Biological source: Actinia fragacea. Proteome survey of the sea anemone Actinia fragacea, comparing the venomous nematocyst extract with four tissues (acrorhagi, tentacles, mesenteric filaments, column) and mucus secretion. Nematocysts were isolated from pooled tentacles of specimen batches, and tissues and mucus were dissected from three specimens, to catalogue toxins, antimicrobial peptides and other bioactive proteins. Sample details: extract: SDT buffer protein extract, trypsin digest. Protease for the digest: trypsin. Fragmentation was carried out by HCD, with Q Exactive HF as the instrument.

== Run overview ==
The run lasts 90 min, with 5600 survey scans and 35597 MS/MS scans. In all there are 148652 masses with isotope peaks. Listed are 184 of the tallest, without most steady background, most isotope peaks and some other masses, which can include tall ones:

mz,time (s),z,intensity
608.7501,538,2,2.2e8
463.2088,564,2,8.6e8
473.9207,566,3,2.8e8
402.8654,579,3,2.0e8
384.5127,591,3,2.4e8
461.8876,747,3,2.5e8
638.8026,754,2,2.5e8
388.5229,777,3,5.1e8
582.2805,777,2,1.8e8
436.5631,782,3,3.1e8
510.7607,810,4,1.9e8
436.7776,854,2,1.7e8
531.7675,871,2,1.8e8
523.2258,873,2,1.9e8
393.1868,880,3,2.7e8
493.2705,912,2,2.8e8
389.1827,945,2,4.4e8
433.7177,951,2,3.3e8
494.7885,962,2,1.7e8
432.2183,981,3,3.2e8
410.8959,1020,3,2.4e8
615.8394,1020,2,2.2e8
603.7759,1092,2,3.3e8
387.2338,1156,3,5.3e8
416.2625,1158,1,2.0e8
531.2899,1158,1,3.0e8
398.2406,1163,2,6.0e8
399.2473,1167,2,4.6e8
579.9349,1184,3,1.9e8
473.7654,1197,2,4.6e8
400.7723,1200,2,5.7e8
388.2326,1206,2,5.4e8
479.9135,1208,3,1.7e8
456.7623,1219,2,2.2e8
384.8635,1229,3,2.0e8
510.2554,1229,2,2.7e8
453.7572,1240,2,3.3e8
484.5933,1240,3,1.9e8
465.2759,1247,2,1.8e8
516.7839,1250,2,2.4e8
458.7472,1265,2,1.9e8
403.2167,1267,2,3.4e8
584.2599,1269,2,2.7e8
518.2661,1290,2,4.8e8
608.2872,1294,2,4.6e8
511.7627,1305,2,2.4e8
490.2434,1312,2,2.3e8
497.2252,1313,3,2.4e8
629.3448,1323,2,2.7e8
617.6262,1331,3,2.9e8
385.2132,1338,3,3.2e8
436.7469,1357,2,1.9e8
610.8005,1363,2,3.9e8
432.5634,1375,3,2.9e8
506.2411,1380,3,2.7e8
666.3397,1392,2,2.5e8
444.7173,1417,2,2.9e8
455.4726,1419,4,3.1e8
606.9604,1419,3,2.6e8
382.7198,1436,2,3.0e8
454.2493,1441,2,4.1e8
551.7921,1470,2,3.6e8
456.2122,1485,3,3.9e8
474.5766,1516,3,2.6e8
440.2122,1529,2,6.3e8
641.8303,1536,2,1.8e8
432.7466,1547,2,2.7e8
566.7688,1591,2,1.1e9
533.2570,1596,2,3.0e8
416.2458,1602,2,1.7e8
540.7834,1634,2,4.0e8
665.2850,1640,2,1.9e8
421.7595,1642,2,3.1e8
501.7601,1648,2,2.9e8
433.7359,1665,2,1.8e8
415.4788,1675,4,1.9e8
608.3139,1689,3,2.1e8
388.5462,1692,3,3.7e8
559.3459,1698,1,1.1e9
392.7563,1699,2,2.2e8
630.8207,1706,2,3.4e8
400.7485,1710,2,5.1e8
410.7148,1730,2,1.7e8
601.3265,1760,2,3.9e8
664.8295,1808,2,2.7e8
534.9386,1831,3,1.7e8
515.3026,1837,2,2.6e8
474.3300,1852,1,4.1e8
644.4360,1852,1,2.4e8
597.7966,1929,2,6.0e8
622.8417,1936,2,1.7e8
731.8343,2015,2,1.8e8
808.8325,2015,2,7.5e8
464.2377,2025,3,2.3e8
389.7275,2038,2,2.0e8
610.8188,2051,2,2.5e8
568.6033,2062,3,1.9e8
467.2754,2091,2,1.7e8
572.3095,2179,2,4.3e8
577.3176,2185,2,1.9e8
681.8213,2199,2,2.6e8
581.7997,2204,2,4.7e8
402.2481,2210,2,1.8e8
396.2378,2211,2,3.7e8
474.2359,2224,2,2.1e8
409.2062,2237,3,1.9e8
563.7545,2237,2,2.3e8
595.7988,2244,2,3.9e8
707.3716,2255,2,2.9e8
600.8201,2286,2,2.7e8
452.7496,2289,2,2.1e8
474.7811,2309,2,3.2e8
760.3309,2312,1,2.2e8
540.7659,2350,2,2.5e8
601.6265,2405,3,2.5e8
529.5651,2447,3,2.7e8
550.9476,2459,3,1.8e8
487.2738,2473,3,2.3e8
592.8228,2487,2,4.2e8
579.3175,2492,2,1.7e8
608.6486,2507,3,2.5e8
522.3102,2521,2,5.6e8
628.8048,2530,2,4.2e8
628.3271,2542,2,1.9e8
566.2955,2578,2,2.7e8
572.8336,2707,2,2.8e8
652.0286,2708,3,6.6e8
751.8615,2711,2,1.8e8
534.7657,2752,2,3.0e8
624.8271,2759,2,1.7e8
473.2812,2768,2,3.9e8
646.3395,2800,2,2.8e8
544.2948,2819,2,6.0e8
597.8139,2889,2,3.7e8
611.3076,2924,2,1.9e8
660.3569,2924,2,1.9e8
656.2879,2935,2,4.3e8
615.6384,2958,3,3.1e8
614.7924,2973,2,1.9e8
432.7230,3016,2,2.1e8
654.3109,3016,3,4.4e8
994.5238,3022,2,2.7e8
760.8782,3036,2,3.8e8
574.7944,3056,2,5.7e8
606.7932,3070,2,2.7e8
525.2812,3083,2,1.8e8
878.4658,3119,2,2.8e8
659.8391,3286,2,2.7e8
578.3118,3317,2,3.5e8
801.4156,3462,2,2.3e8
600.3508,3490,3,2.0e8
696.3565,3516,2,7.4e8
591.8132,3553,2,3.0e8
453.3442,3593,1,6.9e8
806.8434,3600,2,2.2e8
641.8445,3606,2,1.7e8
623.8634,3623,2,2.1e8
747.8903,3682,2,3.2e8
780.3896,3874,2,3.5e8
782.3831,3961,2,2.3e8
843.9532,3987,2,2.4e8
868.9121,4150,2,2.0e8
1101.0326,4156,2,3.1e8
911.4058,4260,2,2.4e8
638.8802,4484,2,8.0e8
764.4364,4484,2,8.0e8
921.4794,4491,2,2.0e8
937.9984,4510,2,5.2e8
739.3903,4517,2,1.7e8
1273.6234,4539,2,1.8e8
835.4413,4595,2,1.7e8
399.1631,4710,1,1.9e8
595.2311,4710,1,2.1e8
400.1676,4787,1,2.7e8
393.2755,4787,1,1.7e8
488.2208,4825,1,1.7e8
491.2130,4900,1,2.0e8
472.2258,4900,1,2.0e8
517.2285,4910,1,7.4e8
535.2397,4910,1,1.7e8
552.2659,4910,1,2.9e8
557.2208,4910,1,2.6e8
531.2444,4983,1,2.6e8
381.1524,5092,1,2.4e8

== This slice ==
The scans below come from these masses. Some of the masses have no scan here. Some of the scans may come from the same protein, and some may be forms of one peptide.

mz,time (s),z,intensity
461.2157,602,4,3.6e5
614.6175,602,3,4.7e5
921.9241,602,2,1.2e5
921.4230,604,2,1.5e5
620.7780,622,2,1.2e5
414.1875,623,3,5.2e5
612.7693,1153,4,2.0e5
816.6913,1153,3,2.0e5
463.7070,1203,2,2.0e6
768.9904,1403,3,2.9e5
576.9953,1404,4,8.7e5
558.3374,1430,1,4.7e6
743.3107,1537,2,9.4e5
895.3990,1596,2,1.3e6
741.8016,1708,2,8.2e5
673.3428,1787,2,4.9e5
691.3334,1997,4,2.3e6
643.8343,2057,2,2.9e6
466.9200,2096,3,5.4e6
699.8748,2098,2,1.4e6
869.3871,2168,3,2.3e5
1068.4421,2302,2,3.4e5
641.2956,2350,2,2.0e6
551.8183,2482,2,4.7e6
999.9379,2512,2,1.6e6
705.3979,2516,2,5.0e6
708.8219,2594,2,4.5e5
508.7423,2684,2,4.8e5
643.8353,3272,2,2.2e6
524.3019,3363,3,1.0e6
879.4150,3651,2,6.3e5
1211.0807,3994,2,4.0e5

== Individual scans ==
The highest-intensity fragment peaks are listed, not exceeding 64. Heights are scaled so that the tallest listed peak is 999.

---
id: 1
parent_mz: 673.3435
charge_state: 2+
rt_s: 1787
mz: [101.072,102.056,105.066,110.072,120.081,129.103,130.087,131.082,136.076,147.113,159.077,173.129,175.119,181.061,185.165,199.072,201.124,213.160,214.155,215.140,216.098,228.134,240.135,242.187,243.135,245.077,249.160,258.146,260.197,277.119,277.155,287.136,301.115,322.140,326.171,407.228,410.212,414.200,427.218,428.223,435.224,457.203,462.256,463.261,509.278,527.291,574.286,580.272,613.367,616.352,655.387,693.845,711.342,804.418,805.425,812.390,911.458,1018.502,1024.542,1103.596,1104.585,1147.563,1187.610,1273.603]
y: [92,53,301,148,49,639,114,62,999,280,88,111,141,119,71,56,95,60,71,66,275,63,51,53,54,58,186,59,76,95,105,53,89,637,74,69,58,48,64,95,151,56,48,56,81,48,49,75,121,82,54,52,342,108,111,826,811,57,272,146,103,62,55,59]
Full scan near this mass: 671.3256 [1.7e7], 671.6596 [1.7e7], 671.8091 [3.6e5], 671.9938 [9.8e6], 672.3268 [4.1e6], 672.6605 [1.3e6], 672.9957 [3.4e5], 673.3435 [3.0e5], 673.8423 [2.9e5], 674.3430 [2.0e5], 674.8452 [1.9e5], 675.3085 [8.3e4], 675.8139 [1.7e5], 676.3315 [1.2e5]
Likeliest peptide: SAYIVTGQTYSR
Conf.: near certain
Other candidates: nothing close
From: Adenylosuccinate lyase (LOC116302052, A0A6P8IJY9, Actinia tenebrosa)
Explained peaks: 101.072: immonium Q, 131.082: a2, 136.076: immonium Y, 159.077: b2, 173.129: int(VT-CO), 175.119: y1, 185.165: int(IV-CO), 201.124: int(VT), 213.160: int(IV), 240.135: int(VTG-H2O), 249.160: int(YI-CO), 258.146: int(VTG), 277.155: int(YI), 287.136: int(TGQ), 322.140: b3, 407.228: a4, 435.224: b4, 711.342: y6, 812.390: y7, 911.458: y8, 1024.542: y9, 1187.610: y10

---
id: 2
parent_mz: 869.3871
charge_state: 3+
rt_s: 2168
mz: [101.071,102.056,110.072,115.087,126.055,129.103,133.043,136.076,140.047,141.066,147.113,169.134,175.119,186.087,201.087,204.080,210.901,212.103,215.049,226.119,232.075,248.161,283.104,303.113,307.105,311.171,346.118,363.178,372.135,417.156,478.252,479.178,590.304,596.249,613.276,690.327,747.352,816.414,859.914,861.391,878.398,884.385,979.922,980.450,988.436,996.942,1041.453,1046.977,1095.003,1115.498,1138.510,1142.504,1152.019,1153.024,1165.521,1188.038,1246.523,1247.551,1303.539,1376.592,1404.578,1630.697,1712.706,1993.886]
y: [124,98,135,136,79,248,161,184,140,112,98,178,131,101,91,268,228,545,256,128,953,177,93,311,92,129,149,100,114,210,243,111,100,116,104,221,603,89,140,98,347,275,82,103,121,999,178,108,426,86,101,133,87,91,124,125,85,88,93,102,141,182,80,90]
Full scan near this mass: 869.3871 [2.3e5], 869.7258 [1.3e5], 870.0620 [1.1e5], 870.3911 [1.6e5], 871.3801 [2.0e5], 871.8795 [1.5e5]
Likeliest peptide: AC[+57.0215]ANPVPQHGGLTC[+57.0215]TYMGPDTETK with an M+1 precursor
Conf.: near certain
Other candidates: nothing close
From: Uncharacterized protein LOC116293538 isoform X1 (LOC116293538, A0A6P8HKE0, Actinia tenebrosa)
Explained peaks: 101.071: immonium Q, 102.056: immonium E, 110.072: immonium H, 129.103: y1-H2O, 133.043: immonium C(cam), 136.076: immonium Y, 147.113: y1, 186.087: int(AN), 204.080: a2, 212.103: int(NP), 226.119: int(PQ), 232.075: b2, 248.161: y2, 303.113: b3, 311.171: int(NPV), 346.118: int(C[+57.0215]AN), 363.178: int(PQH), 417.156: b4, 478.252: y4, 590.304: int(PQHGGL), 596.249: b6-NH3, 613.276: b6, 690.327: y6, 747.352: y7, 878.398: y8, 884.385: y16++, 988.436: y18-NH3++, 996.942: y18++, 1041.453: y9, 1095.003: y20++, 1142.504: y10, 1152.019: y21++, 1630.697: y15

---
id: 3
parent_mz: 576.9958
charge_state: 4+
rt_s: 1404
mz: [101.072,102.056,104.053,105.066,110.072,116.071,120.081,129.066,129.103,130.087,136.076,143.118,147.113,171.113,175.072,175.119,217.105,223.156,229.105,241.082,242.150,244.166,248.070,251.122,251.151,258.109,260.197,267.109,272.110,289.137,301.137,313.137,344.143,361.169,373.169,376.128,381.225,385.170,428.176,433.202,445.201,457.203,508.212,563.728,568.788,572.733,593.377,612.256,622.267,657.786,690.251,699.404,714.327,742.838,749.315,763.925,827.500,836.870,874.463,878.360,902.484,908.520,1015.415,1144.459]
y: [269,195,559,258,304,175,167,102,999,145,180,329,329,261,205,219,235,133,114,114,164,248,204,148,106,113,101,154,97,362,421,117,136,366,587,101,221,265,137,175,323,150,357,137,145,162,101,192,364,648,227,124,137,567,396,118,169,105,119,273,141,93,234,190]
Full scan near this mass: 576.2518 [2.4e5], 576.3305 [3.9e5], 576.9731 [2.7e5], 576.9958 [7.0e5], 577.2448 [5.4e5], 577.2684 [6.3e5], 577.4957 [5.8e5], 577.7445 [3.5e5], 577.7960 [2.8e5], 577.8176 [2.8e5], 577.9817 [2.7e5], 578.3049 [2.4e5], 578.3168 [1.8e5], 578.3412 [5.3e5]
Likeliest peptide: SC[+57.0215]QEQGMGLAVEHEHC[+57.0215]YNR
Conf.: near certain
Other candidates: nothing close
From: Uncharacterized protein LOC116293538 isoform X1 (LOC116293538, A0A6P8HKE0, Actinia tenebrosa)
Explained peaks: 101.072: immonium Q, 102.056: immonium E, 104.053: immonium M, 110.072: immonium H, 136.076: immonium Y, 175.119: y1, 242.150: int(GLA), 248.070: b2, 376.128: b3, 508.212: y7++, 563.728: y8-H2O++, 572.733: y8++, 612.256: y4, 622.267: y9++, 657.786: y10++, 690.251: b6, 714.327: y11++, 742.838: y12++, 749.315: y5, 836.870: y14++, 878.360: y6, 1015.415: y7, 1144.459: y8

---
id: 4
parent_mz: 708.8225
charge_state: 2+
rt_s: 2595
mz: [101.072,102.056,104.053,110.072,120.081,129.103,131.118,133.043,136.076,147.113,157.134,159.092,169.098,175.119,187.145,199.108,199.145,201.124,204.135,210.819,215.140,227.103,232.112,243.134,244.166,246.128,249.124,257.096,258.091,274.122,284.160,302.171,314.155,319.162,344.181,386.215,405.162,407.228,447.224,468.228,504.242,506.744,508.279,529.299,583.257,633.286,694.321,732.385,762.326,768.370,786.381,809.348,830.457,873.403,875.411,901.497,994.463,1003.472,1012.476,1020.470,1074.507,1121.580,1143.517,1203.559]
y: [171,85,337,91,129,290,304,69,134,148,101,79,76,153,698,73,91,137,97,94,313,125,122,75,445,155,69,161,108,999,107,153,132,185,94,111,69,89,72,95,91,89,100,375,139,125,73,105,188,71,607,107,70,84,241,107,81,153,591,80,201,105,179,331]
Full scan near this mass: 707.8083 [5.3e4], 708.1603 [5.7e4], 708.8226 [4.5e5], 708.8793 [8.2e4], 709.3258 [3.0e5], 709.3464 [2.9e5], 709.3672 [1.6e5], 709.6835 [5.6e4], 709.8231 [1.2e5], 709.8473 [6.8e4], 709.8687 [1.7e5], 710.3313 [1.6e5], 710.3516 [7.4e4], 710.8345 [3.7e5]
Likeliest peptide: LC[+57.0215]MPEPC[+57.0215]PIN[+0.9840]GK
Conf.: near certain
Other candidates: nothing close
From: Uncharacterized protein LOC116293538 isoform X1 (LOC116293538, A0A6P8HKE0, Actinia tenebrosa)
Explained peaks: 102.056: immonium E, 104.053: immonium M, 129.103: y1-H2O, 133.043: immonium C(cam), 147.113: y1, 204.135: y2, 246.128: a2, 274.122: b2, 319.162: y3, 405.162: b3, 468.228: int(PC[+57.0215]PI), 506.744: y9++, 529.299: y5, 583.257: int(PC[+57.0215]PIN[+0.9840]), 694.321: int(PEPC[+57.0215]PI), 786.381: y7, 994.463: y9-H2O, 1012.476: y9, 1143.517: y10

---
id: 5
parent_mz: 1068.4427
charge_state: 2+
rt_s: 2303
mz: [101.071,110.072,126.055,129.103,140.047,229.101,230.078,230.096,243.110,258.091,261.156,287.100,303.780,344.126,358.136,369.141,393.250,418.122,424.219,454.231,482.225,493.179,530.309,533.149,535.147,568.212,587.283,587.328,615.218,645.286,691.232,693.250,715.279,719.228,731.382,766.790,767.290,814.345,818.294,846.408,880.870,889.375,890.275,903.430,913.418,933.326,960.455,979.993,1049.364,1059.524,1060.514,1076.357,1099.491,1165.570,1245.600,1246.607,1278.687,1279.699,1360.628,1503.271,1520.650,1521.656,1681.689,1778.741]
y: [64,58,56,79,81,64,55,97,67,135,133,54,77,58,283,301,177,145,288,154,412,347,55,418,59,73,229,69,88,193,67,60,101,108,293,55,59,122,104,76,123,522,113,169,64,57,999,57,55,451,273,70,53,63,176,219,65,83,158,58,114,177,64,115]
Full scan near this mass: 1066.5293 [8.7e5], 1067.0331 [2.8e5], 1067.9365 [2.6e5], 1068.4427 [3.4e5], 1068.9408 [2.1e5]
Likeliest peptide: AGNDPC[+57.0215]C[+57.0215]DWVGGDGSGHFVK with an M+1 precursor
Conf.: near certain
Other candidates: nothing close
From: 6-phosphogluconate dehydrogenase, decarboxylating (LOC116298045, A0A6P8IBN0, Actinia tenebrosa)
Explained peaks: 101.071: a2, 110.072: immonium H, 129.103: y1-H2O, 230.078: int(ND), 230.096: int(PC[+57.0215]-CO), 243.110: b3, 258.091: int(PC[+57.0215]), 287.100: int(GND), 358.136: b4, 393.250: y3, 418.122: int(PC[+57.0215]C[+57.0215]), 530.309: y4, 533.149: int(DPC[+57.0215]C[+57.0215]), 587.328: y5, 615.218: b6, 719.228: int(PC[+57.0215]C[+57.0215]DW), 731.382: y7, 818.294: int(PC[+57.0215]C[+57.0215]DWV), 846.408: y8, 880.870: y16-NH3++, 889.375: y16++, 890.275: b8, 903.430: y9, 960.455: y10, 1059.524: y11, 1076.357: b9, 1245.600: y12, 1246.607: y12 13C, 1360.628: y13, 1520.650: y14, 1521.656: y14 13C

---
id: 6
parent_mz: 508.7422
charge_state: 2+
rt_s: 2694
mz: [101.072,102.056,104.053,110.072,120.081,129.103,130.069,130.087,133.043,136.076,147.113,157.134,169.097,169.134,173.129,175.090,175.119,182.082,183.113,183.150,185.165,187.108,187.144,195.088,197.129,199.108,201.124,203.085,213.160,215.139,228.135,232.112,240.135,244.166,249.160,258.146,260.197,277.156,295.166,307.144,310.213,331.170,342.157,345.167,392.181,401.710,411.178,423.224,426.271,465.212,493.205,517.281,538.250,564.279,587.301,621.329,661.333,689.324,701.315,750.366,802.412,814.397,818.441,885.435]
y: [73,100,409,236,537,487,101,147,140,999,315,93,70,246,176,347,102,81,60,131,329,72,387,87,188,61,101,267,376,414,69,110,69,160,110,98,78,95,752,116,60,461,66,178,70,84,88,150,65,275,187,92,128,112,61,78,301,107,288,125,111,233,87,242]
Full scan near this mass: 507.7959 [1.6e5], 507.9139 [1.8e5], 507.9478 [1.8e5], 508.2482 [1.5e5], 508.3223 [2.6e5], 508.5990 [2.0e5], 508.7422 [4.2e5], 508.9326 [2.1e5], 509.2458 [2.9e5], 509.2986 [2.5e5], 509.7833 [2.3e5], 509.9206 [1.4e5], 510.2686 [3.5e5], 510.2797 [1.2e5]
Likeliest peptide: MAIYDFEK
Conf.: near certain
Other candidates: nothing close
From: Membrane metallo-endopeptidase-like 1 isoform X1 (LOC116303694, A0A6P8ISC1, Actinia tenebrosa)
Explained peaks: 102.056: immonium E, 104.053: immonium M, 120.081: immonium F, 129.103: y1-H2O, 130.087: y1-NH3, 136.076: immonium Y, 147.113: y1, 175.090: a2, 203.085: b2, 258.146: y2-H2O, 342.157: y5-H2O++, 392.181: int(IYD), 423.224: y3, 538.250: y4, 701.315: y5, 814.397: y6, 885.435: y7

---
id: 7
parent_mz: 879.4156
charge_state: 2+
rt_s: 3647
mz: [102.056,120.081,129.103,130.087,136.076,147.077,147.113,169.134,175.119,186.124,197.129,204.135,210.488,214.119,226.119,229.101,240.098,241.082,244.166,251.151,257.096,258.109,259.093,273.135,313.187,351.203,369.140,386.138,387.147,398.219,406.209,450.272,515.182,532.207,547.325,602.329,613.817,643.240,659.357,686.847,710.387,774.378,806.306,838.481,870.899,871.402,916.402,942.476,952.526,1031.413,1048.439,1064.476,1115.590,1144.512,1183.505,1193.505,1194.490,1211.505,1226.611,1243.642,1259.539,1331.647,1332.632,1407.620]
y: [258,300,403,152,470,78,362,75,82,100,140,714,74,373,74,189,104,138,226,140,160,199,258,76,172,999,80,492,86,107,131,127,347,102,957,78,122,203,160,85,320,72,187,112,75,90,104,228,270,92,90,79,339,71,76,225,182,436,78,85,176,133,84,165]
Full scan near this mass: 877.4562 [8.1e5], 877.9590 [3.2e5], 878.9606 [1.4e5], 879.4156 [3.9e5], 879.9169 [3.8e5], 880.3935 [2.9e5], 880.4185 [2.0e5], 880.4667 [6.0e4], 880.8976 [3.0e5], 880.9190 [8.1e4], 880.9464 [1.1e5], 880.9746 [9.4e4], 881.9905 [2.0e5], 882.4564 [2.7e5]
Likeliest peptide: C[+39.9949]LEEQYNKYPVFGK
Conf.: likely
Other candidates: nothing close
From: Membrane metallo-endopeptidase-like 1 isoform X1 (LOC116303694, A0A6P8ISC1, Actinia tenebrosa), if the peptide is right
Explained peaks: 102.056: immonium E, 120.081: immonium F, 129.103: y1-H2O, 130.087: y1-NH3, 136.076: immonium Y, 147.113: y1, 169.134: int(PV-CO), 186.124: y2-H2O, 197.129: int(PV), 204.135: y2, 229.101: a2, 240.098: int(EQ-H2O), 241.082: int(EE-H2O), 257.096: b2, 258.109: int(EQ), 259.093: int(EE), 351.203: y3, 386.138: b3, 406.209: int(YNK), 450.272: y4, 515.182: b4, 547.325: y5, 613.817: y10-NH3++, 643.240: b5, 686.847: y11++, 710.387: y6, 806.306: b6, 838.481: y7, 870.899: precursor-NH3++, 871.402: precursor-NH3++ 13C, 952.526: y8, 1031.413: b8-NH3, 1048.439: b8, 1115.590: y9, 1183.505: a9, 1193.505: b9-H2O, 1211.505: b9, 1226.611: y10-NH3, 1243.642: y10, 1407.620: b11

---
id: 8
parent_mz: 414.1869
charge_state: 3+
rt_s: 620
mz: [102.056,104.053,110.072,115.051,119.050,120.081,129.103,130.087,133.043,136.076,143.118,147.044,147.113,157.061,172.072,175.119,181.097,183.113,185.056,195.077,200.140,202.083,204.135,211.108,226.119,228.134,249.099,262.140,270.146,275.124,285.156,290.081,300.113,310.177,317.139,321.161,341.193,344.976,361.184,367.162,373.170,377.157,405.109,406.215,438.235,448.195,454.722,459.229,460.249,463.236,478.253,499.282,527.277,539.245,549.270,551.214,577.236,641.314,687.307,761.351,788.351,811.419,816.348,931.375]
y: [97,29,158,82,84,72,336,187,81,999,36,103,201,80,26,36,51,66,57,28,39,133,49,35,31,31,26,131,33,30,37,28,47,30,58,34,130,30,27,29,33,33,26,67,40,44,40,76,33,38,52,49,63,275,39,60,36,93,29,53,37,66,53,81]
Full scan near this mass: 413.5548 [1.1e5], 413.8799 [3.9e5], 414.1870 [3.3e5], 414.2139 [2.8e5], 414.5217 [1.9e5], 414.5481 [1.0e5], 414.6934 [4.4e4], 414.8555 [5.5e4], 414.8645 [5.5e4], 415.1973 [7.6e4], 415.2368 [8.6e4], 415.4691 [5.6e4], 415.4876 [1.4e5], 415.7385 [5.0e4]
Likeliest peptide: YC[+57.0215]RPIC[+57.0215]EDK
Conf.: near certain
Other candidates: nothing close
From: Uncharacterized protein LOC116293538 isoform X1 (LOC116293538, A0A6P8HKE0, Actinia tenebrosa)
Explained peaks: 102.056: immonium E, 129.103: y1-H2O, 130.087: y1-NH3, 133.043: immonium C(cam), 136.076: immonium Y, 147.113: y1, 262.140: y2, 373.170: y3-H2O, 405.109: int(C[+57.0215]ED), 459.229: y7++, 527.277: int(C[+57.0215]RPI), 539.245: y8++, 551.214: y4, 761.351: y6

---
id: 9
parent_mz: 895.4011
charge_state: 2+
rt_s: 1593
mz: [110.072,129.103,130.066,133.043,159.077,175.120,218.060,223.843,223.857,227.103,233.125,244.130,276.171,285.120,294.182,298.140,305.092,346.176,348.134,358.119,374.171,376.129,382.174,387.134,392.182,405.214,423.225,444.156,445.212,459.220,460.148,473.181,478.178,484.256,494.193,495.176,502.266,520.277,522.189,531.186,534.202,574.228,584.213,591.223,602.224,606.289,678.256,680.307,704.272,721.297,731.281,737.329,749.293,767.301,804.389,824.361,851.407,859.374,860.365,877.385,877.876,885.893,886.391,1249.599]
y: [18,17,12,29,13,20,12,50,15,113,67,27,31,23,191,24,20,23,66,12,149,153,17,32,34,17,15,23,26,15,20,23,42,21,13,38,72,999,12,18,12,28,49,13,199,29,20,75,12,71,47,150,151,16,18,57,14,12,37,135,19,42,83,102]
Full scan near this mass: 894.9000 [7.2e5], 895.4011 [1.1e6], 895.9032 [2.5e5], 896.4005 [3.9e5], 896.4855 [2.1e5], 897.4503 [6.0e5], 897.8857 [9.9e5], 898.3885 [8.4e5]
Likeliest peptide: QC[+57.0215]NHPGGLQYC[+57.0215]LGER with an M+1 precursor
Conf.: toss-up
Other candidates: nothing close
From: Uncharacterized protein LOC116293538 isoform X1 (LOC116293538, A0A6P8HKE0, Actinia tenebrosa), if the peptide is right
Explained peaks: 110.072: immonium H, 133.043: immonium C(cam), 175.120: y1, 522.189: b4-H2O, 885.893: precursor-H2O++, 886.391: precursor-NH3++, 1249.599: y11

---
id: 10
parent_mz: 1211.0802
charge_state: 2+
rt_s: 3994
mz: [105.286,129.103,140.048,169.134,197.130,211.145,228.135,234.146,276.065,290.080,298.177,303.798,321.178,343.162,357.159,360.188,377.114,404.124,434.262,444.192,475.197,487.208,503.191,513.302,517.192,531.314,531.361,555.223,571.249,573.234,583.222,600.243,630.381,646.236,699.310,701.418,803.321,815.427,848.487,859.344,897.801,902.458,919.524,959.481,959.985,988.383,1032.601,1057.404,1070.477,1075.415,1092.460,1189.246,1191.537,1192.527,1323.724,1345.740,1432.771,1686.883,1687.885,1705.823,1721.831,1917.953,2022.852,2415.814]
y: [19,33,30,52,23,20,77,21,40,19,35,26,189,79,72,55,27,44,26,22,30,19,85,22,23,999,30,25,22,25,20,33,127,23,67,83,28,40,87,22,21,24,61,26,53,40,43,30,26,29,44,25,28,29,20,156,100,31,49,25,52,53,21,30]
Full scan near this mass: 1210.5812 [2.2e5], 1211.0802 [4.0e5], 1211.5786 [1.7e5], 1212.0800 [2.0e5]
Likeliest peptide: VQDC[+57.0215]PVC[+57.0215]ESPTDLAFAVPISSK with an M+1 precursor
Conf.: near certain
Other candidates: nothing close
From: Uncharacterized protein LOC116293538 isoform X1 (LOC116293538, A0A6P8HKE0, Actinia tenebrosa)
Explained peaks: 129.103: y1-H2O, 169.134: int(PV-CO), 197.130: int(PV), 211.145: int(PI), 228.135: b2, 234.146: y2, 276.065: int(DC[+57.0215]), 290.080: int(C[+57.0215]E), 298.177: int(PIS), 321.178: y3, 343.162: b3, 357.159: int(C[+57.0215]PV), 377.114: int(C[+57.0215]ES), 404.124: int(QDC[+57.0215]), 434.262: y4, 475.197: a4, 503.191: b4, 513.302: y5-H2O, 517.192: int(C[+57.0215]PVC[+57.0215]), 531.314: y5, 573.234: int(PVC[+57.0215]ES), 583.222: b5-NH3, 600.243: b5, 630.381: y6, 699.310: b6, 701.418: y7, 848.487: y8, 859.344: b7, 902.458: y17-NH3++, 919.524: y9, 959.481: y18++, 959.985: y18++ 13C, 988.383: b8, 1032.601: y10, 1057.404: b9-H2O, 1075.415: b9, 1345.740: y13, 1432.771: y14, 1721.831: y16, 1917.953: y18

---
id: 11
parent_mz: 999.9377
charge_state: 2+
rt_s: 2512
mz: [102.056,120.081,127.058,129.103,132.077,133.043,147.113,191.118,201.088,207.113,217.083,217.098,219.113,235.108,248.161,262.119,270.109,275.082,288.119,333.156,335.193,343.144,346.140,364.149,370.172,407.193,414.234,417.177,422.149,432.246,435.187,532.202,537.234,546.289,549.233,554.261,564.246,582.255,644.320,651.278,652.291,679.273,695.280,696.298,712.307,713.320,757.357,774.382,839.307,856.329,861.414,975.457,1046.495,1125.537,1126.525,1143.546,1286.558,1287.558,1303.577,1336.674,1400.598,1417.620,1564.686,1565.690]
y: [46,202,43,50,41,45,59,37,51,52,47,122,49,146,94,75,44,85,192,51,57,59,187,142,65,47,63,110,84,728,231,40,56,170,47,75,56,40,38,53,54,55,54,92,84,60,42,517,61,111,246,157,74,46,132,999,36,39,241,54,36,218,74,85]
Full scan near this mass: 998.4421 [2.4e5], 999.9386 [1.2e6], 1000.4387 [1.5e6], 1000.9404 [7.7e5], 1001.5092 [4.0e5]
Likeliest peptide: FSEAFNC[+57.0215]PANSPMNPSTK
Conf.: near certain
Other candidates: nothing close
From: Membrane metallo-endopeptidase-like 1 isoform X1 (LOC116303694, A0A6P8ISC1, Actinia tenebrosa)
Explained peaks: 102.056: immonium E, 120.081: immonium F, 129.103: y1-H2O, 133.043: immonium C(cam), 147.113: y1, 191.118: int(AF-CO), 201.088: int(EA), 207.113: a2, 217.083: int(SE), 217.098: b2-H2O, 219.113: int(AF), 235.108: b2, 248.161: y2, 262.119: int(FN), 270.109: int(SEA-H2O), 275.082: int(NC[+57.0215]), 288.119: int(SEA), 333.156: int(AFN), 335.193: y3, 343.144: int(PMN), 346.140: b3-H2O, 364.149: b3, 370.172: int(PANS), 407.193: a4, 414.234: y4-H2O, 417.177: b4-H2O, 422.149: int(FNC[+57.0215]), 432.246: y4, 435.187: b4, 546.289: y5, 554.261: a5, 564.246: b5-H2O, 582.255: b5, 652.291: y12++, 679.273: b6-NH3, 696.298: b6, 757.357: y7-NH3, 774.382: y7, 839.307: b7-NH3, 856.329: b7, 861.414: y8, 975.457: y9, 1046.495: y10, 1125.537: y11-H2O, 1126.525: y11-NH3, 1143.546: y11, 1286.558: y12-NH3, 1287.558: y12-NH3 13C, 1303.577: y12, 1400.598: y13-NH3, 1417.620: y13, 1564.686: y14, 1565.690: y14 13C

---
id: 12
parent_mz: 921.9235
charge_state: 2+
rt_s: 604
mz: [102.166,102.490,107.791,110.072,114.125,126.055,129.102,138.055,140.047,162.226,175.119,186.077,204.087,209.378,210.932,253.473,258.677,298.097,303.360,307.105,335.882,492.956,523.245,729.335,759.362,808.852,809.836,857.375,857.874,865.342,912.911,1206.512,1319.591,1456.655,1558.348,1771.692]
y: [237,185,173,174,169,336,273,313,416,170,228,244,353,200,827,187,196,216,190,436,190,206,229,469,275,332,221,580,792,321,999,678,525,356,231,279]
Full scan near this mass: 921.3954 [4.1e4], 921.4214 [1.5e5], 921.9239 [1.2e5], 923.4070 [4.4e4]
Likeliest peptide: KPC[+57.0215]HINNLEC[+57.0215]SGQER with an M+1 precursor
Conf.: near certain
Other candidates: nothing close
From: Uncharacterized protein LOC116293538 isoform X1 (LOC116293538, A0A6P8HKE0, Actinia tenebrosa)
Explained peaks: 110.072: immonium H, 175.119: y1, 523.245: b4, 808.852: y13++, 857.375: y14++, 857.874: y14++ 13C, 865.342: y7, 912.911: precursor-NH3++, 1206.512: y10, 1319.591: y11, 1456.655: y12

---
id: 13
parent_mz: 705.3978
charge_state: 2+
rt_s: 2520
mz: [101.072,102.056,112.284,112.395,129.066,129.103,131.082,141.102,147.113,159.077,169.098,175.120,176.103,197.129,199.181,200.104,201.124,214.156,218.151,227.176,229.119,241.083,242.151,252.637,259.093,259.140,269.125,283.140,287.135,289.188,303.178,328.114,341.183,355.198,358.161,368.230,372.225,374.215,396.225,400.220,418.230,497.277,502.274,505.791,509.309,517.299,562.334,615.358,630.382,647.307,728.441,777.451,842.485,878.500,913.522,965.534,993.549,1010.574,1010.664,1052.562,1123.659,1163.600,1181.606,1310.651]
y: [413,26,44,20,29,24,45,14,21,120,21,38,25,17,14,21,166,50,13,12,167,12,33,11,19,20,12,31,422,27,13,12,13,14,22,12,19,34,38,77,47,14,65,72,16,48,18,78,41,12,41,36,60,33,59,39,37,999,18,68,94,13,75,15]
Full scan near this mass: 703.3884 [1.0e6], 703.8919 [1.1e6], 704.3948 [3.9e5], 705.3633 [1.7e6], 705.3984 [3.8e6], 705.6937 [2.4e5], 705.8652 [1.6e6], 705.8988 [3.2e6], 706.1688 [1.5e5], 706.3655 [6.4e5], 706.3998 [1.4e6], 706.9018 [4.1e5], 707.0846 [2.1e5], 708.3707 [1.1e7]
Likeliest peptide: SAQLPANLIQAQR
Conf.: near certain
Other candidates: nothing close
From: 6-phosphogluconate dehydrogenase, decarboxylating (LOC116298045, A0A6P8IBN0, Actinia tenebrosa)
Explained peaks: 101.072: immonium Q, 131.082: a2, 141.102: int(PA-CO), 159.077: b2, 169.098: int(PA), 175.120: y1, 199.181: int(LI-CO), 200.104: int(AQ), 214.156: int(QL-CO), 227.176: int(LI), 242.151: int(QL), 259.140: a3, 269.125: b3-H2O, 283.140: int(PAN), 287.135: b3, 303.178: y2, 372.225: a4, 374.215: y3, 396.225: int(LPAN), 400.220: b4, 497.277: b5, 502.274: y4, 505.791: y9++, 509.309: int(PANLI), 562.334: y10++, 615.358: y5, 728.441: y6, 842.485: y7, 913.522: y8, 993.549: y9-NH3, 1010.574: y9, 1123.659: y10
Apparently also in the isolation window: VEESSTFLVEAAK [z=2] - 147.113: y1, 218.151: y2, 229.119: b2, 289.188: y3, 358.161: b3, 418.230: y4, 517.299: y5, 630.382: y6, 777.451: y7, 878.500: y8, 965.534: y9, 1052.562: y10, 1181.606: y11, 1310.651: y12

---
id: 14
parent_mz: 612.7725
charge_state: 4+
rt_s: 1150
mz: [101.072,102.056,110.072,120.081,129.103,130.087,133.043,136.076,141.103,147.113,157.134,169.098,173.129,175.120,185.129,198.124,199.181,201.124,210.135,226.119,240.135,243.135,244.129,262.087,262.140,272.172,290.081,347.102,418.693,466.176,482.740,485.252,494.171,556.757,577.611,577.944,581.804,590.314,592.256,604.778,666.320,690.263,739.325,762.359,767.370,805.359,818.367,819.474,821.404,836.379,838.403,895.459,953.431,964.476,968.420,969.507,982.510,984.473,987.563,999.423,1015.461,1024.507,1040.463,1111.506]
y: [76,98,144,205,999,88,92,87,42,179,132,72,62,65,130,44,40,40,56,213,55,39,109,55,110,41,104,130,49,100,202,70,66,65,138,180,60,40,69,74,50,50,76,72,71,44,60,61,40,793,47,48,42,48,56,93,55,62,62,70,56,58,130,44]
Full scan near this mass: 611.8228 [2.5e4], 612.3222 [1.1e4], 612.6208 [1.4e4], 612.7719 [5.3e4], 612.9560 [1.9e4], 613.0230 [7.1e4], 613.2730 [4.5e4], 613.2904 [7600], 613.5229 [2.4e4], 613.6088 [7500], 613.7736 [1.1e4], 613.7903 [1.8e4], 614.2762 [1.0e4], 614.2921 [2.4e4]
Likeliest peptide: IC[+57.0215]NHPKPSN[+0.9840]GGFSC[+57.0215]EGDSVEQK
Conf.: toss-up
Other candidates: IC[+57.0215]N[+0.9840]HPKPSNGGFSC[+57.0215]EGDSVEQK [long shot]; IC[+57.0215]NHPKPSNGGFSC[+57.0215]EGDSVEQK with an M+1 precursor [long shot]
From: Uncharacterized protein LOC116293538 isoform X1 (LOC116293538, A0A6P8HKE0, Actinia tenebrosa), if the peptide is right
Explained peaks under the best match: 101.072: immonium Q, 102.056: immonium E, 110.072: immonium H, 120.081: immonium F, 129.103: y1-H2O, 130.087: y1-NH3, 133.043: immonium C(cam), 147.113: y1, 243.135: y4-H2O++, 590.314: y5, 762.359: y7, 953.431: y18-H2O++

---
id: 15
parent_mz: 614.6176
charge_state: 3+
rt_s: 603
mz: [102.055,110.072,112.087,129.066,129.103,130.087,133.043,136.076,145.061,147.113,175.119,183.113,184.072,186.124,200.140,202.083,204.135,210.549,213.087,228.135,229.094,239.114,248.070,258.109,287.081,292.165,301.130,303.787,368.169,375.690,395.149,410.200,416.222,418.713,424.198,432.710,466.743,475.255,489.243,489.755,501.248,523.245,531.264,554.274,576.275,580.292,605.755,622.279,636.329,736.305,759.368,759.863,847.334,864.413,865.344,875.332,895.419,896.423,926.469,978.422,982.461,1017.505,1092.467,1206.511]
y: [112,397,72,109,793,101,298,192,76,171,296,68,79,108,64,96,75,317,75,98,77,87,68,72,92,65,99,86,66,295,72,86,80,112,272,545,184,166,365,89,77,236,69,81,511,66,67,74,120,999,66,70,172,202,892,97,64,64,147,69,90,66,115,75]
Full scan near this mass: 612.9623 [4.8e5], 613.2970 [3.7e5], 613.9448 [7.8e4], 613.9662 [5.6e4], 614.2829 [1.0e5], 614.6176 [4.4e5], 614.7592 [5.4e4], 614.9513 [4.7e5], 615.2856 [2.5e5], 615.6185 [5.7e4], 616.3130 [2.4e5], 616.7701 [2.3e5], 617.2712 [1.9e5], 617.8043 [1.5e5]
Likeliest peptide: KPC[+57.0215]HINNLEC[+57.0215]SGQER
Conf.: near certain
Other candidates: nothing close
From: Uncharacterized protein LOC116293538 isoform X1 (LOC116293538, A0A6P8HKE0, Actinia tenebrosa)
Explained peaks: 102.055: immonium E, 110.072: immonium H, 112.087: immonium R-NH3, 133.043: immonium C(cam), 145.061: int(SG), 175.119: y1, 200.140: int(IN-CO), 228.135: int(IN), 229.094: int(NN), 248.070: int(C[+57.0215]S), 258.109: int(QE), 375.690: b6++, 395.149: int(PC[+57.0215]H), 424.198: b7-NH3++, 432.710: b7++, 489.243: y4, 523.245: b4, 576.275: y5, 622.279: int(PC[+57.0215]HIN), 636.329: b5, 736.305: y6, 847.334: y7-H2O, 864.413: b7, 865.344: y7, 978.422: y8, 1092.467: y9, 1206.511: y10

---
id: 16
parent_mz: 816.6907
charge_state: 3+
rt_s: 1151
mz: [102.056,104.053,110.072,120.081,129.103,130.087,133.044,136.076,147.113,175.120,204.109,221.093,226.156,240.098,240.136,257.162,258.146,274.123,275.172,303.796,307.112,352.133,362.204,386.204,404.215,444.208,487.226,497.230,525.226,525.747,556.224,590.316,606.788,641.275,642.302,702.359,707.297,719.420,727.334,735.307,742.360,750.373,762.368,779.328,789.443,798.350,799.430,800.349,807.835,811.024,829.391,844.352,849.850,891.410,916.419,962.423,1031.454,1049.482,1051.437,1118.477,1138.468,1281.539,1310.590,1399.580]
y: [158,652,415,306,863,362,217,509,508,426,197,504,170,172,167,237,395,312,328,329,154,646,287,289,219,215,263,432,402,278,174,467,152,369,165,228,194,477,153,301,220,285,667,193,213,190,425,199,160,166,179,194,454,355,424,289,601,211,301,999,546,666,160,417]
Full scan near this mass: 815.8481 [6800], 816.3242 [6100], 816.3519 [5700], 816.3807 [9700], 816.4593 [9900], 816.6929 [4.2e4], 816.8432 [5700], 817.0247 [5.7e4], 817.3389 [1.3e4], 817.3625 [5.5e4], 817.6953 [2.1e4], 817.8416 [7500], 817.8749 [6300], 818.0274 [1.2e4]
Likeliest peptide: IC[+57.0215]NHPKPSN[+0.9840]GGFSC[+57.0215]EGDSVEQK
Conf.: very likely
Other candidates: nothing close
From: Uncharacterized protein LOC116293538 isoform X1 (LOC116293538, A0A6P8HKE0, Actinia tenebrosa)
Explained peaks: 102.056: immonium E, 110.072: immonium H, 120.081: immonium F, 129.103: y1-H2O, 130.087: y1-NH3, 133.044: immonium C(cam), 147.113: y1, 226.156: int(PK), 257.162: y2-H2O, 258.146: y2-NH3, 274.123: b2, 275.172: y2, 386.204: y3-H2O, 404.215: y3, 444.208: int(SVEQ), 497.230: a4, 525.226: b4, 590.316: y5, 750.373: b6, 762.368: y7, 779.328: b14++, 811.024: precursor-NH3+++, 849.850: y16++, 891.410: y8, 962.423: y18++, 1049.482: b9, 1051.437: y9, 1138.468: y10, 1310.590: b12, 1399.580: y13

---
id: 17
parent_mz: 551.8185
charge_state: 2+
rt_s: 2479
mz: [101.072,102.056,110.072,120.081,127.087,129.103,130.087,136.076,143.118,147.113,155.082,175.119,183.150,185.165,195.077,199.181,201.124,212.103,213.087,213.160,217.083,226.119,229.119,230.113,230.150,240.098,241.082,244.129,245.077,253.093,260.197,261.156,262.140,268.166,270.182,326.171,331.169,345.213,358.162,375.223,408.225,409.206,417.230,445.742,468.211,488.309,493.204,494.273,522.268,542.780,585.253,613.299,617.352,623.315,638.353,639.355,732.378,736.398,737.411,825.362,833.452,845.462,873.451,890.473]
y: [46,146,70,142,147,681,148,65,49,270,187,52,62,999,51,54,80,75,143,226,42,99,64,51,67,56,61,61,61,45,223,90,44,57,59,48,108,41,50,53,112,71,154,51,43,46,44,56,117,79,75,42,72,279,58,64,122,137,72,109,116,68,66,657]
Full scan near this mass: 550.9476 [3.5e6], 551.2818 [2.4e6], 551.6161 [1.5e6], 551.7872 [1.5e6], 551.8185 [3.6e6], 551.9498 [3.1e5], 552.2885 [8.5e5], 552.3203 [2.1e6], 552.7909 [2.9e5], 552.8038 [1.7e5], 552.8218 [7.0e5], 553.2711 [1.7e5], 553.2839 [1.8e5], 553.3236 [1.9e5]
Likeliest peptide: VIGPLTNFNK
Conf.: near certain
Other candidates: nothing close
From: Membrane metallo-endopeptidase-like 1 isoform X1 (LOC116303694, A0A6P8ISC1, Actinia tenebrosa)
Explained peaks: 120.081: immonium F, 127.087: int(GP-CO), 129.103: y1-H2O, 130.087: y1-NH3, 147.113: y1, 155.082: int(GP), 185.165: a2, 213.160: b2, 244.129: y2-NH3, 261.156: y2, 268.166: int(IGP), 270.182: b3, 408.225: y3, 417.230: y7++, 445.742: y8++, 522.268: y4, 623.315: y5, 736.398: y6, 833.452: y7, 873.451: y8-NH3, 890.473: y8

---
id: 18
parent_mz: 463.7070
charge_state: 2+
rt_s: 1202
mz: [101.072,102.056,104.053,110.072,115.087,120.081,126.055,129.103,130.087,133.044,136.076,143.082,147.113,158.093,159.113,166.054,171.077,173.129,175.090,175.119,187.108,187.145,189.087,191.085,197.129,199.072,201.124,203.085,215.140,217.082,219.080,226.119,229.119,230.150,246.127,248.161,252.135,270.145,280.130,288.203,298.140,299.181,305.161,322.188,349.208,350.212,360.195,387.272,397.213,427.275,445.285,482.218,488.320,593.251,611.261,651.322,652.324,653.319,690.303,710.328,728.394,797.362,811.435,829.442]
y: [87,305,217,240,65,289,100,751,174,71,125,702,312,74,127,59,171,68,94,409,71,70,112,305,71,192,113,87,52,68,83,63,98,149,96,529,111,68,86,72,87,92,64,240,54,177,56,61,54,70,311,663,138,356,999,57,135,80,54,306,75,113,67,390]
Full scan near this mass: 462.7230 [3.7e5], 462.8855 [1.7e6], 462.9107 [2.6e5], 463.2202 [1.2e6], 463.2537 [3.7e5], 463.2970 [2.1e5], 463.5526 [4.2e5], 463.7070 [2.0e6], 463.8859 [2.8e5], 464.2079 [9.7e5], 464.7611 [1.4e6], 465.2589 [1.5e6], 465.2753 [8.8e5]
Likeliest peptide: ESVEC[+57.0215]FR
Conf.: near certain
Other candidates: nothing close
From: Uncharacterized protein LOC116293538 isoform X1 (LOC116293538, A0A6P8HKE0, Actinia tenebrosa)
Explained peaks: 102.056: a1, 120.081: immonium F, 133.044: immonium C(cam), 158.093: y1-NH3, 175.119: y1, 189.087: a2, 199.072: b2-H2O, 217.082: b2, 298.140: b3-H2O, 305.161: y2-NH3, 322.188: y2, 482.218: y3, 593.251: y4-H2O, 611.261: y4, 710.328: y5, 797.362: y6

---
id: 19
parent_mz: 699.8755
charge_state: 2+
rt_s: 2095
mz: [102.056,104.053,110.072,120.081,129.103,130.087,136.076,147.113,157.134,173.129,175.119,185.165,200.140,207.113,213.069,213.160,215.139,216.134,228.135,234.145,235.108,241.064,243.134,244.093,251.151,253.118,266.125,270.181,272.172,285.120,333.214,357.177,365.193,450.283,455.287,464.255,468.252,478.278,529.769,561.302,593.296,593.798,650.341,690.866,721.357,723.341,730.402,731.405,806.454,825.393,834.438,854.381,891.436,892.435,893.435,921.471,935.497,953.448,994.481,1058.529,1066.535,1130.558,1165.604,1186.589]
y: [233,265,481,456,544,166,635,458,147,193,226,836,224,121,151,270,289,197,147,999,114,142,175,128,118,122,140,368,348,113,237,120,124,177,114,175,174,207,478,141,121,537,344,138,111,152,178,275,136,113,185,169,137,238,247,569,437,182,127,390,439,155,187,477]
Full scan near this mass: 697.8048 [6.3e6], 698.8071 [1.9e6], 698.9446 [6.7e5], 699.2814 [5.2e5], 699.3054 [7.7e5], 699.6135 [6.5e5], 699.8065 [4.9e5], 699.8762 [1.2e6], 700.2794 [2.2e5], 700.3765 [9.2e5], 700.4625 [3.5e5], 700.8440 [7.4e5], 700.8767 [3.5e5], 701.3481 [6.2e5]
Likeliest peptide: VIGAHSLQEMVSK
Conf.: near certain
Other candidates: nothing close
From: 6-phosphogluconate dehydrogenase, decarboxylating (LOC116298045, A0A6P8IBN0, Actinia tenebrosa)
Explained peaks: 102.056: immonium E, 104.053: immonium M, 110.072: immonium H, 129.103: y1-H2O, 130.087: y1-NH3, 147.113: y1, 185.165: a2, 213.160: b2, 216.134: y2-H2O, 234.145: y2, 266.125: int(GAH), 270.181: b3, 333.214: y3, 450.283: a5, 464.255: y4, 468.252: b9++, 478.278: b5, 529.769: y9++, 593.296: y5, 593.798: y11++, 650.341: y12++, 690.866: precursor-H2O++, 721.357: y6, 806.454: b8, 834.438: y7, 921.471: y8, 935.497: b9, 1058.529: y9, 1066.535: b10, 1165.604: b11, 1186.589: y11

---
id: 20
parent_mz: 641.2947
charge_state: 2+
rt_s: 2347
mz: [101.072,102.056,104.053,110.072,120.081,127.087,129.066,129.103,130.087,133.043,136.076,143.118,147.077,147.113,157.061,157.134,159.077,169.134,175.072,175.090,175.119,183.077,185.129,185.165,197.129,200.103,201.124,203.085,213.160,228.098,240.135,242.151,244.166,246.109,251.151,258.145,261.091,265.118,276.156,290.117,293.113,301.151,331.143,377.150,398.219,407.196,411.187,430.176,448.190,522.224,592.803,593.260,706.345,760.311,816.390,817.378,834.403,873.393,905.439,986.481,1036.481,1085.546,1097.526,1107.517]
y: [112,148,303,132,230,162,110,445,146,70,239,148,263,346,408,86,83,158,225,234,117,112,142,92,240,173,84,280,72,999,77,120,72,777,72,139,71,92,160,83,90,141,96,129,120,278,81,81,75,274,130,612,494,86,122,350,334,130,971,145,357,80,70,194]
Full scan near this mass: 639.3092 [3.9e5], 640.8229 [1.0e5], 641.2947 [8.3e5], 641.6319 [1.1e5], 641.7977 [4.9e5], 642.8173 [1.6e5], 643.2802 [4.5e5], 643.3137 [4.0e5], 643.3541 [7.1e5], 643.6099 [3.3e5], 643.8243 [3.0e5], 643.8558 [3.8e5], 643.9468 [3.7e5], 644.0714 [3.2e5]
Likeliest peptide: SSAMAQIADMEK
Conf.: near certain
Other candidates: nothing close
From: Protein CASC4-like isoform X1 (LOC116302212, A0A6P8IKI6, Actinia tenebrosa)
Explained peaks: 101.072: immonium Q, 102.056: immonium E, 104.053: immonium M, 129.103: y1-H2O, 130.087: y1-NH3, 147.077: a2, 147.113: y1, 157.061: b2-H2O, 157.134: int(IA-CO), 159.077: int(SA), 175.072: b2, 175.090: int(AM-CO), 185.129: int(IA), 200.103: int(AQ), 203.085: int(AM), 228.098: b3-H2O, 242.151: int(QI), 246.109: b3, 258.145: y2-H2O, 261.091: int(ME), 276.156: y2, 290.117: int(SAM), 331.143: int(MAQ), 377.150: b4, 407.196: y3, 430.176: b5-H2O, 448.190: b5, 522.224: y4, 593.260: y5, 706.345: y6, 816.390: y7-H2O, 817.378: y7-NH3, 834.403: y7, 905.439: y8, 1036.481: y9, 1107.517: y10

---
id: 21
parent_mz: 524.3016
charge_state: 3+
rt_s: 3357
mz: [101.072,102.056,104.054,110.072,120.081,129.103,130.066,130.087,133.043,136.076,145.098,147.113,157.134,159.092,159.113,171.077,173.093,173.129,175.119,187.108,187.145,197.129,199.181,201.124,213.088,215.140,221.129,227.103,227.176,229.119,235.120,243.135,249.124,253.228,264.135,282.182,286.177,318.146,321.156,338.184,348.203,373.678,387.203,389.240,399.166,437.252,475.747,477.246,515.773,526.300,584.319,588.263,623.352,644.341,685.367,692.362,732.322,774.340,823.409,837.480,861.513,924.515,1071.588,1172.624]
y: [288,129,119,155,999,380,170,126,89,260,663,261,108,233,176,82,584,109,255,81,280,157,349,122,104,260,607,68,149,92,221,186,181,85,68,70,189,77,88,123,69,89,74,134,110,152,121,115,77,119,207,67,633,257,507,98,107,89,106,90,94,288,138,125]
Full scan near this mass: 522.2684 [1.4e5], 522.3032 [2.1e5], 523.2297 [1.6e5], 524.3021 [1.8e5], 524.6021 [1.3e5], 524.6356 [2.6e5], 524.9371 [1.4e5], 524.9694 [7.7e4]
Likeliest peptide: TAIITFSTLPHLEK
Conf.: near certain
Other candidates: nothing close
From: Uncharacterized protein LOC116293538 isoform X1 (LOC116293538, A0A6P8HKE0, Actinia tenebrosa)
Explained peaks: 102.056: immonium E, 110.072: immonium H, 120.081: immonium F, 129.103: y1-H2O, 130.087: y1-NH3, 145.098: a2, 147.113: y1, 173.093: b2, 286.177: b3, 348.203: int(LPH), 389.240: y3, 477.246: int(PHLE), 526.300: y4, 623.352: y5, 837.480: y7, 924.515: y8, 1071.588: y9, 1172.624: y10

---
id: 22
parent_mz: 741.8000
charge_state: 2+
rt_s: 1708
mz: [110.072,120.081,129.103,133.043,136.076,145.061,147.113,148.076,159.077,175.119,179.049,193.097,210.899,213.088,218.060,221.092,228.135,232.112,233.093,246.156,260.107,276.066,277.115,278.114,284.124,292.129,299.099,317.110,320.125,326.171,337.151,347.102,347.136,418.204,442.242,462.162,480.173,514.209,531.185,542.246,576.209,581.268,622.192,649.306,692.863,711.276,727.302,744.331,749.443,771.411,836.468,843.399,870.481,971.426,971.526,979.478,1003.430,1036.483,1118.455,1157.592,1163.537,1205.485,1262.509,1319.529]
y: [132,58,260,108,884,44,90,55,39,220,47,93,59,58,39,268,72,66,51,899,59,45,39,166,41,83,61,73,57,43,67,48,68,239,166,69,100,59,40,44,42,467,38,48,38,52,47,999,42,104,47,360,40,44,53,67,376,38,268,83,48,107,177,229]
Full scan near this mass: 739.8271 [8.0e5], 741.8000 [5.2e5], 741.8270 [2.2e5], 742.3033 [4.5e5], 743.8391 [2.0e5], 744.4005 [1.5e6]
Likeliest peptide: YGGSDC[+57.0215]VYYGDAR
Conf.: near certain
Other candidates: nothing close
From: Uncharacterized protein LOC116293538 isoform X1 (LOC116293538, A0A6P8HKE0, Actinia tenebrosa)
Explained peaks: 133.043: immonium C(cam), 136.076: immonium Y, 145.061: int(GS), 175.119: y1, 193.097: a2, 221.092: b2, 232.112: int(C[+57.0215]V-CO), 246.156: y2, 260.107: int(C[+57.0215]V), 276.066: int(DC[+57.0215]), 278.114: b3, 317.110: int(GGSD), 347.136: b4-H2O, 418.204: y4, 462.162: b5-H2O, 480.173: b5, 581.268: y5, 622.192: b6-H2O, 727.302: y6-NH3, 744.331: y6, 843.399: y7, 1003.430: y8, 1118.455: y9, 1205.485: y10, 1262.509: y11, 1319.529: y12

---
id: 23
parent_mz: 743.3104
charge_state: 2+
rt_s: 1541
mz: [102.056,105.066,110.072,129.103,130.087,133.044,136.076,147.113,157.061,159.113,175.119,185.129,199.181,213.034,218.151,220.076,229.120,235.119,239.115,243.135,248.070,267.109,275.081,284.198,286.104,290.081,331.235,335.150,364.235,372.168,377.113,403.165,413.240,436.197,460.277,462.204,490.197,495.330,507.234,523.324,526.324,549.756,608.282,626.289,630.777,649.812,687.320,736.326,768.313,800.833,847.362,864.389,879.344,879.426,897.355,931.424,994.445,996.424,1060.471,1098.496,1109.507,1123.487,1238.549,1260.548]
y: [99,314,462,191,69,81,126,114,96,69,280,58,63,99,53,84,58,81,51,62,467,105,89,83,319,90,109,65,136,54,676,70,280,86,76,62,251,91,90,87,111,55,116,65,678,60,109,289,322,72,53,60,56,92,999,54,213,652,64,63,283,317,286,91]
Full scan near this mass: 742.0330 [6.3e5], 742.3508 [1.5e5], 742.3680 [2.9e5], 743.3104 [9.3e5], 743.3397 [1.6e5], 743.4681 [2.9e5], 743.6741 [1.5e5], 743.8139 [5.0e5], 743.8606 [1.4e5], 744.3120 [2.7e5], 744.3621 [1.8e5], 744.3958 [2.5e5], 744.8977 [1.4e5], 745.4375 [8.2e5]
Likeliest peptide: SC[+57.0215]ELVEC[+57.0215]TATC[+57.0215]R
Conf.: near certain
Other candidates: nothing close
From: Uncharacterized protein LOC116293538 isoform X1 (LOC116293538, A0A6P8HKE0, Actinia tenebrosa)
Explained peaks: 102.056: immonium E, 133.044: immonium C(cam), 175.119: y1, 220.076: a2, 229.120: int(VE), 243.135: int(EL), 248.070: b2, 290.081: int(C[+57.0215]E), 335.150: y2, 377.113: b3, 403.165: int(C[+57.0215]EL), 436.197: y3, 462.204: a4, 490.197: b4, 507.234: y4, 608.282: y5, 768.313: y6, 879.344: y7-H2O, 897.355: y7, 996.424: y8, 1109.507: y9, 1238.549: y10

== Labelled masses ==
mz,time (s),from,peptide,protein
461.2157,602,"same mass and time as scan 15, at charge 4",KPC[+57.0215]HINNLEC[+57.0215]SGQER,Uncharacterized protein LOC116293538 isoform X1 (A0A6P8HKE0)
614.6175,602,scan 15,KPC[+57.0215]HINNLEC[+57.0215]SGQER,Uncharacterized protein LOC116293538 isoform X1 (A0A6P8HKE0)
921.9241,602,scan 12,KPC[+57.0215]HINNLEC[+57.0215]SGQER with an M+1 precursor,Uncharacterized protein LOC116293538 isoform X1 (A0A6P8HKE0)
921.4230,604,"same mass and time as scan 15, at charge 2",KPC[+57.0215]HINNLEC[+57.0215]SGQER,Uncharacterized protein LOC116293538 isoform X1 (A0A6P8HKE0)
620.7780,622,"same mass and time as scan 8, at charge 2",YC[+57.0215]RPIC[+57.0215]EDK,Uncharacterized protein LOC116293538 isoform X1 (A0A6P8HKE0)
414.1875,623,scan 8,YC[+57.0215]RPIC[+57.0215]EDK,Uncharacterized protein LOC116293538 isoform X1 (A0A6P8HKE0)
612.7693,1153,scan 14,IC[+57.0215]NHPKPSN[+0.9840]GGFSC[+57.0215]EGDSVEQK (only a guess),"Uncharacterized protein LOC116293538 isoform X1 (A0A6P8HKE0), if the peptide is right"
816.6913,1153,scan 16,IC[+57.0215]NHPKPSN[+0.9840]GGFSC[+57.0215]EGDSVEQK,Uncharacterized protein LOC116293538 isoform X1 (A0A6P8HKE0)
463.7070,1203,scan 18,ESVEC[+57.0215]FR,Uncharacterized protein LOC116293538 isoform X1 (A0A6P8HKE0)
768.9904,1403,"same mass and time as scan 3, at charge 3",SC[+57.0215]QEQGMGLAVEHEHC[+57.0215]YNR,Uncharacterized protein LOC116293538 isoform X1 (A0A6P8HKE0)
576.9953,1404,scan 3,SC[+57.0215]QEQGMGLAVEHEHC[+57.0215]YNR,Uncharacterized protein LOC116293538 isoform X1 (A0A6P8HKE0)
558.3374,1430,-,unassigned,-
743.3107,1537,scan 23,SC[+57.0215]ELVEC[+57.0215]TATC[+57.0215]R,Uncharacterized protein LOC116293538 isoform X1 (A0A6P8HKE0)
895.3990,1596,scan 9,QC[+57.0215]NHPGGLQYC[+57.0215]LGER with an M+1 precursor (only a guess),"Uncharacterized protein LOC116293538 isoform X1 (A0A6P8HKE0), if the peptide is right"
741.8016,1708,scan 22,YGGSDC[+57.0215]VYYGDAR,Uncharacterized protein LOC116293538 isoform X1 (A0A6P8HKE0)
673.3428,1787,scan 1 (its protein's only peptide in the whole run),SAYIVTGQTYSR,Adenylosuccinate lyase (A0A6P8IJY9) (rests on one peptide)
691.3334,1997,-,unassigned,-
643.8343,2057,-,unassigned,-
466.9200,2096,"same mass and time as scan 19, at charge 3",VIGAHSLQEMVSK,"6-phosphogluconate dehydrogenase, decarboxylating (A0A6P8IBN0)"
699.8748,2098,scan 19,VIGAHSLQEMVSK,"6-phosphogluconate dehydrogenase, decarboxylating (A0A6P8IBN0)"
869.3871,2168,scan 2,AC[+57.0215]ANPVPQHGGLTC[+57.0215]TYMGPDTETK with an M+1 precursor,Uncharacterized protein LOC116293538 isoform X1 (A0A6P8HKE0)
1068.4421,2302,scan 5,AGNDPC[+57.0215]C[+57.0215]DWVGGDGSGHFVK with an M+1 precursor,"6-phosphogluconate dehydrogenase, decarboxylating (A0A6P8IBN0)"
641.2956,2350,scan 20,SSAMAQIADMEK,Protein CASC4-like isoform X1 (A0A6P8IKI6)
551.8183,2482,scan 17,VIGPLTNFNK,Membrane metallo-endopeptidase-like 1 isoform X1 (A0A6P8ISC1)
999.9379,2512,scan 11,FSEAFNC[+57.0215]PANSPMNPSTK,Membrane metallo-endopeptidase-like 1 isoform X1 (A0A6P8ISC1)
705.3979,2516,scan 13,SAQLPANLIQAQR,"6-phosphogluconate dehydrogenase, decarboxylating (A0A6P8IBN0)"
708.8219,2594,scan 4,LC[+57.0215]MPEPC[+57.0215]PIN[+0.9840]GK,Uncharacterized protein LOC116293538 isoform X1 (A0A6P8HKE0)
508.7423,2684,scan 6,MAIYDFEK,Membrane metallo-endopeptidase-like 1 isoform X1 (A0A6P8ISC1)
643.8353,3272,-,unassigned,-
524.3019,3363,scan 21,TAIITFSTLPHLEK,Uncharacterized protein LOC116293538 isoform X1 (A0A6P8HKE0)
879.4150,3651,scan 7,C[+39.9949]LEEQYNKYPVFGK (uncertain),"Membrane metallo-endopeptidase-like 1 isoform X1 (A0A6P8ISC1), if the peptide is right"
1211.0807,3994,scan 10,VQDC[+57.0215]PVC[+57.0215]ESPTDLAFAVPISSK with an M+1 precursor,Uncharacterized protein LOC116293538 isoform X1 (A0A6P8HKE0)

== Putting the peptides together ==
- Scans 2, 3, 4, 8, 10, 12, 15, 16, 18, 21, 22 and 23: 11 peptides of Uncharacterized protein LOC116293538 isoform X1 (LOC116293538, A0A6P8HKE0, Actinia tenebrosa). These scans cover residues 648-656, 1219-1237, 1589-1600, 1644-1655, 1761-1767, 1976-1999, 2348-2369, 2413-2425, 2772-2786, 3067-3080 and 3262-3283 of its 4574 residues. Scans 9 and 14 may belong here too.
- Scans 5, 13 and 19: 3 peptides of 6-phosphogluconate dehydrogenase, decarboxylating (LOC116298045, A0A6P8IBN0, Actinia tenebrosa). These scans cover residues 54-66, 166-185 and 436-448 of its 484 residues.
- Scans 6, 11 and 17: 3 peptides of Membrane metallo-endopeptidase-like 1 isoform X1 (LOC116303694, A0A6P8ISC1, Actinia tenebrosa). These scans cover residues 79-86 and 534-561 of its 565 residues. Scan 7 may belong here too.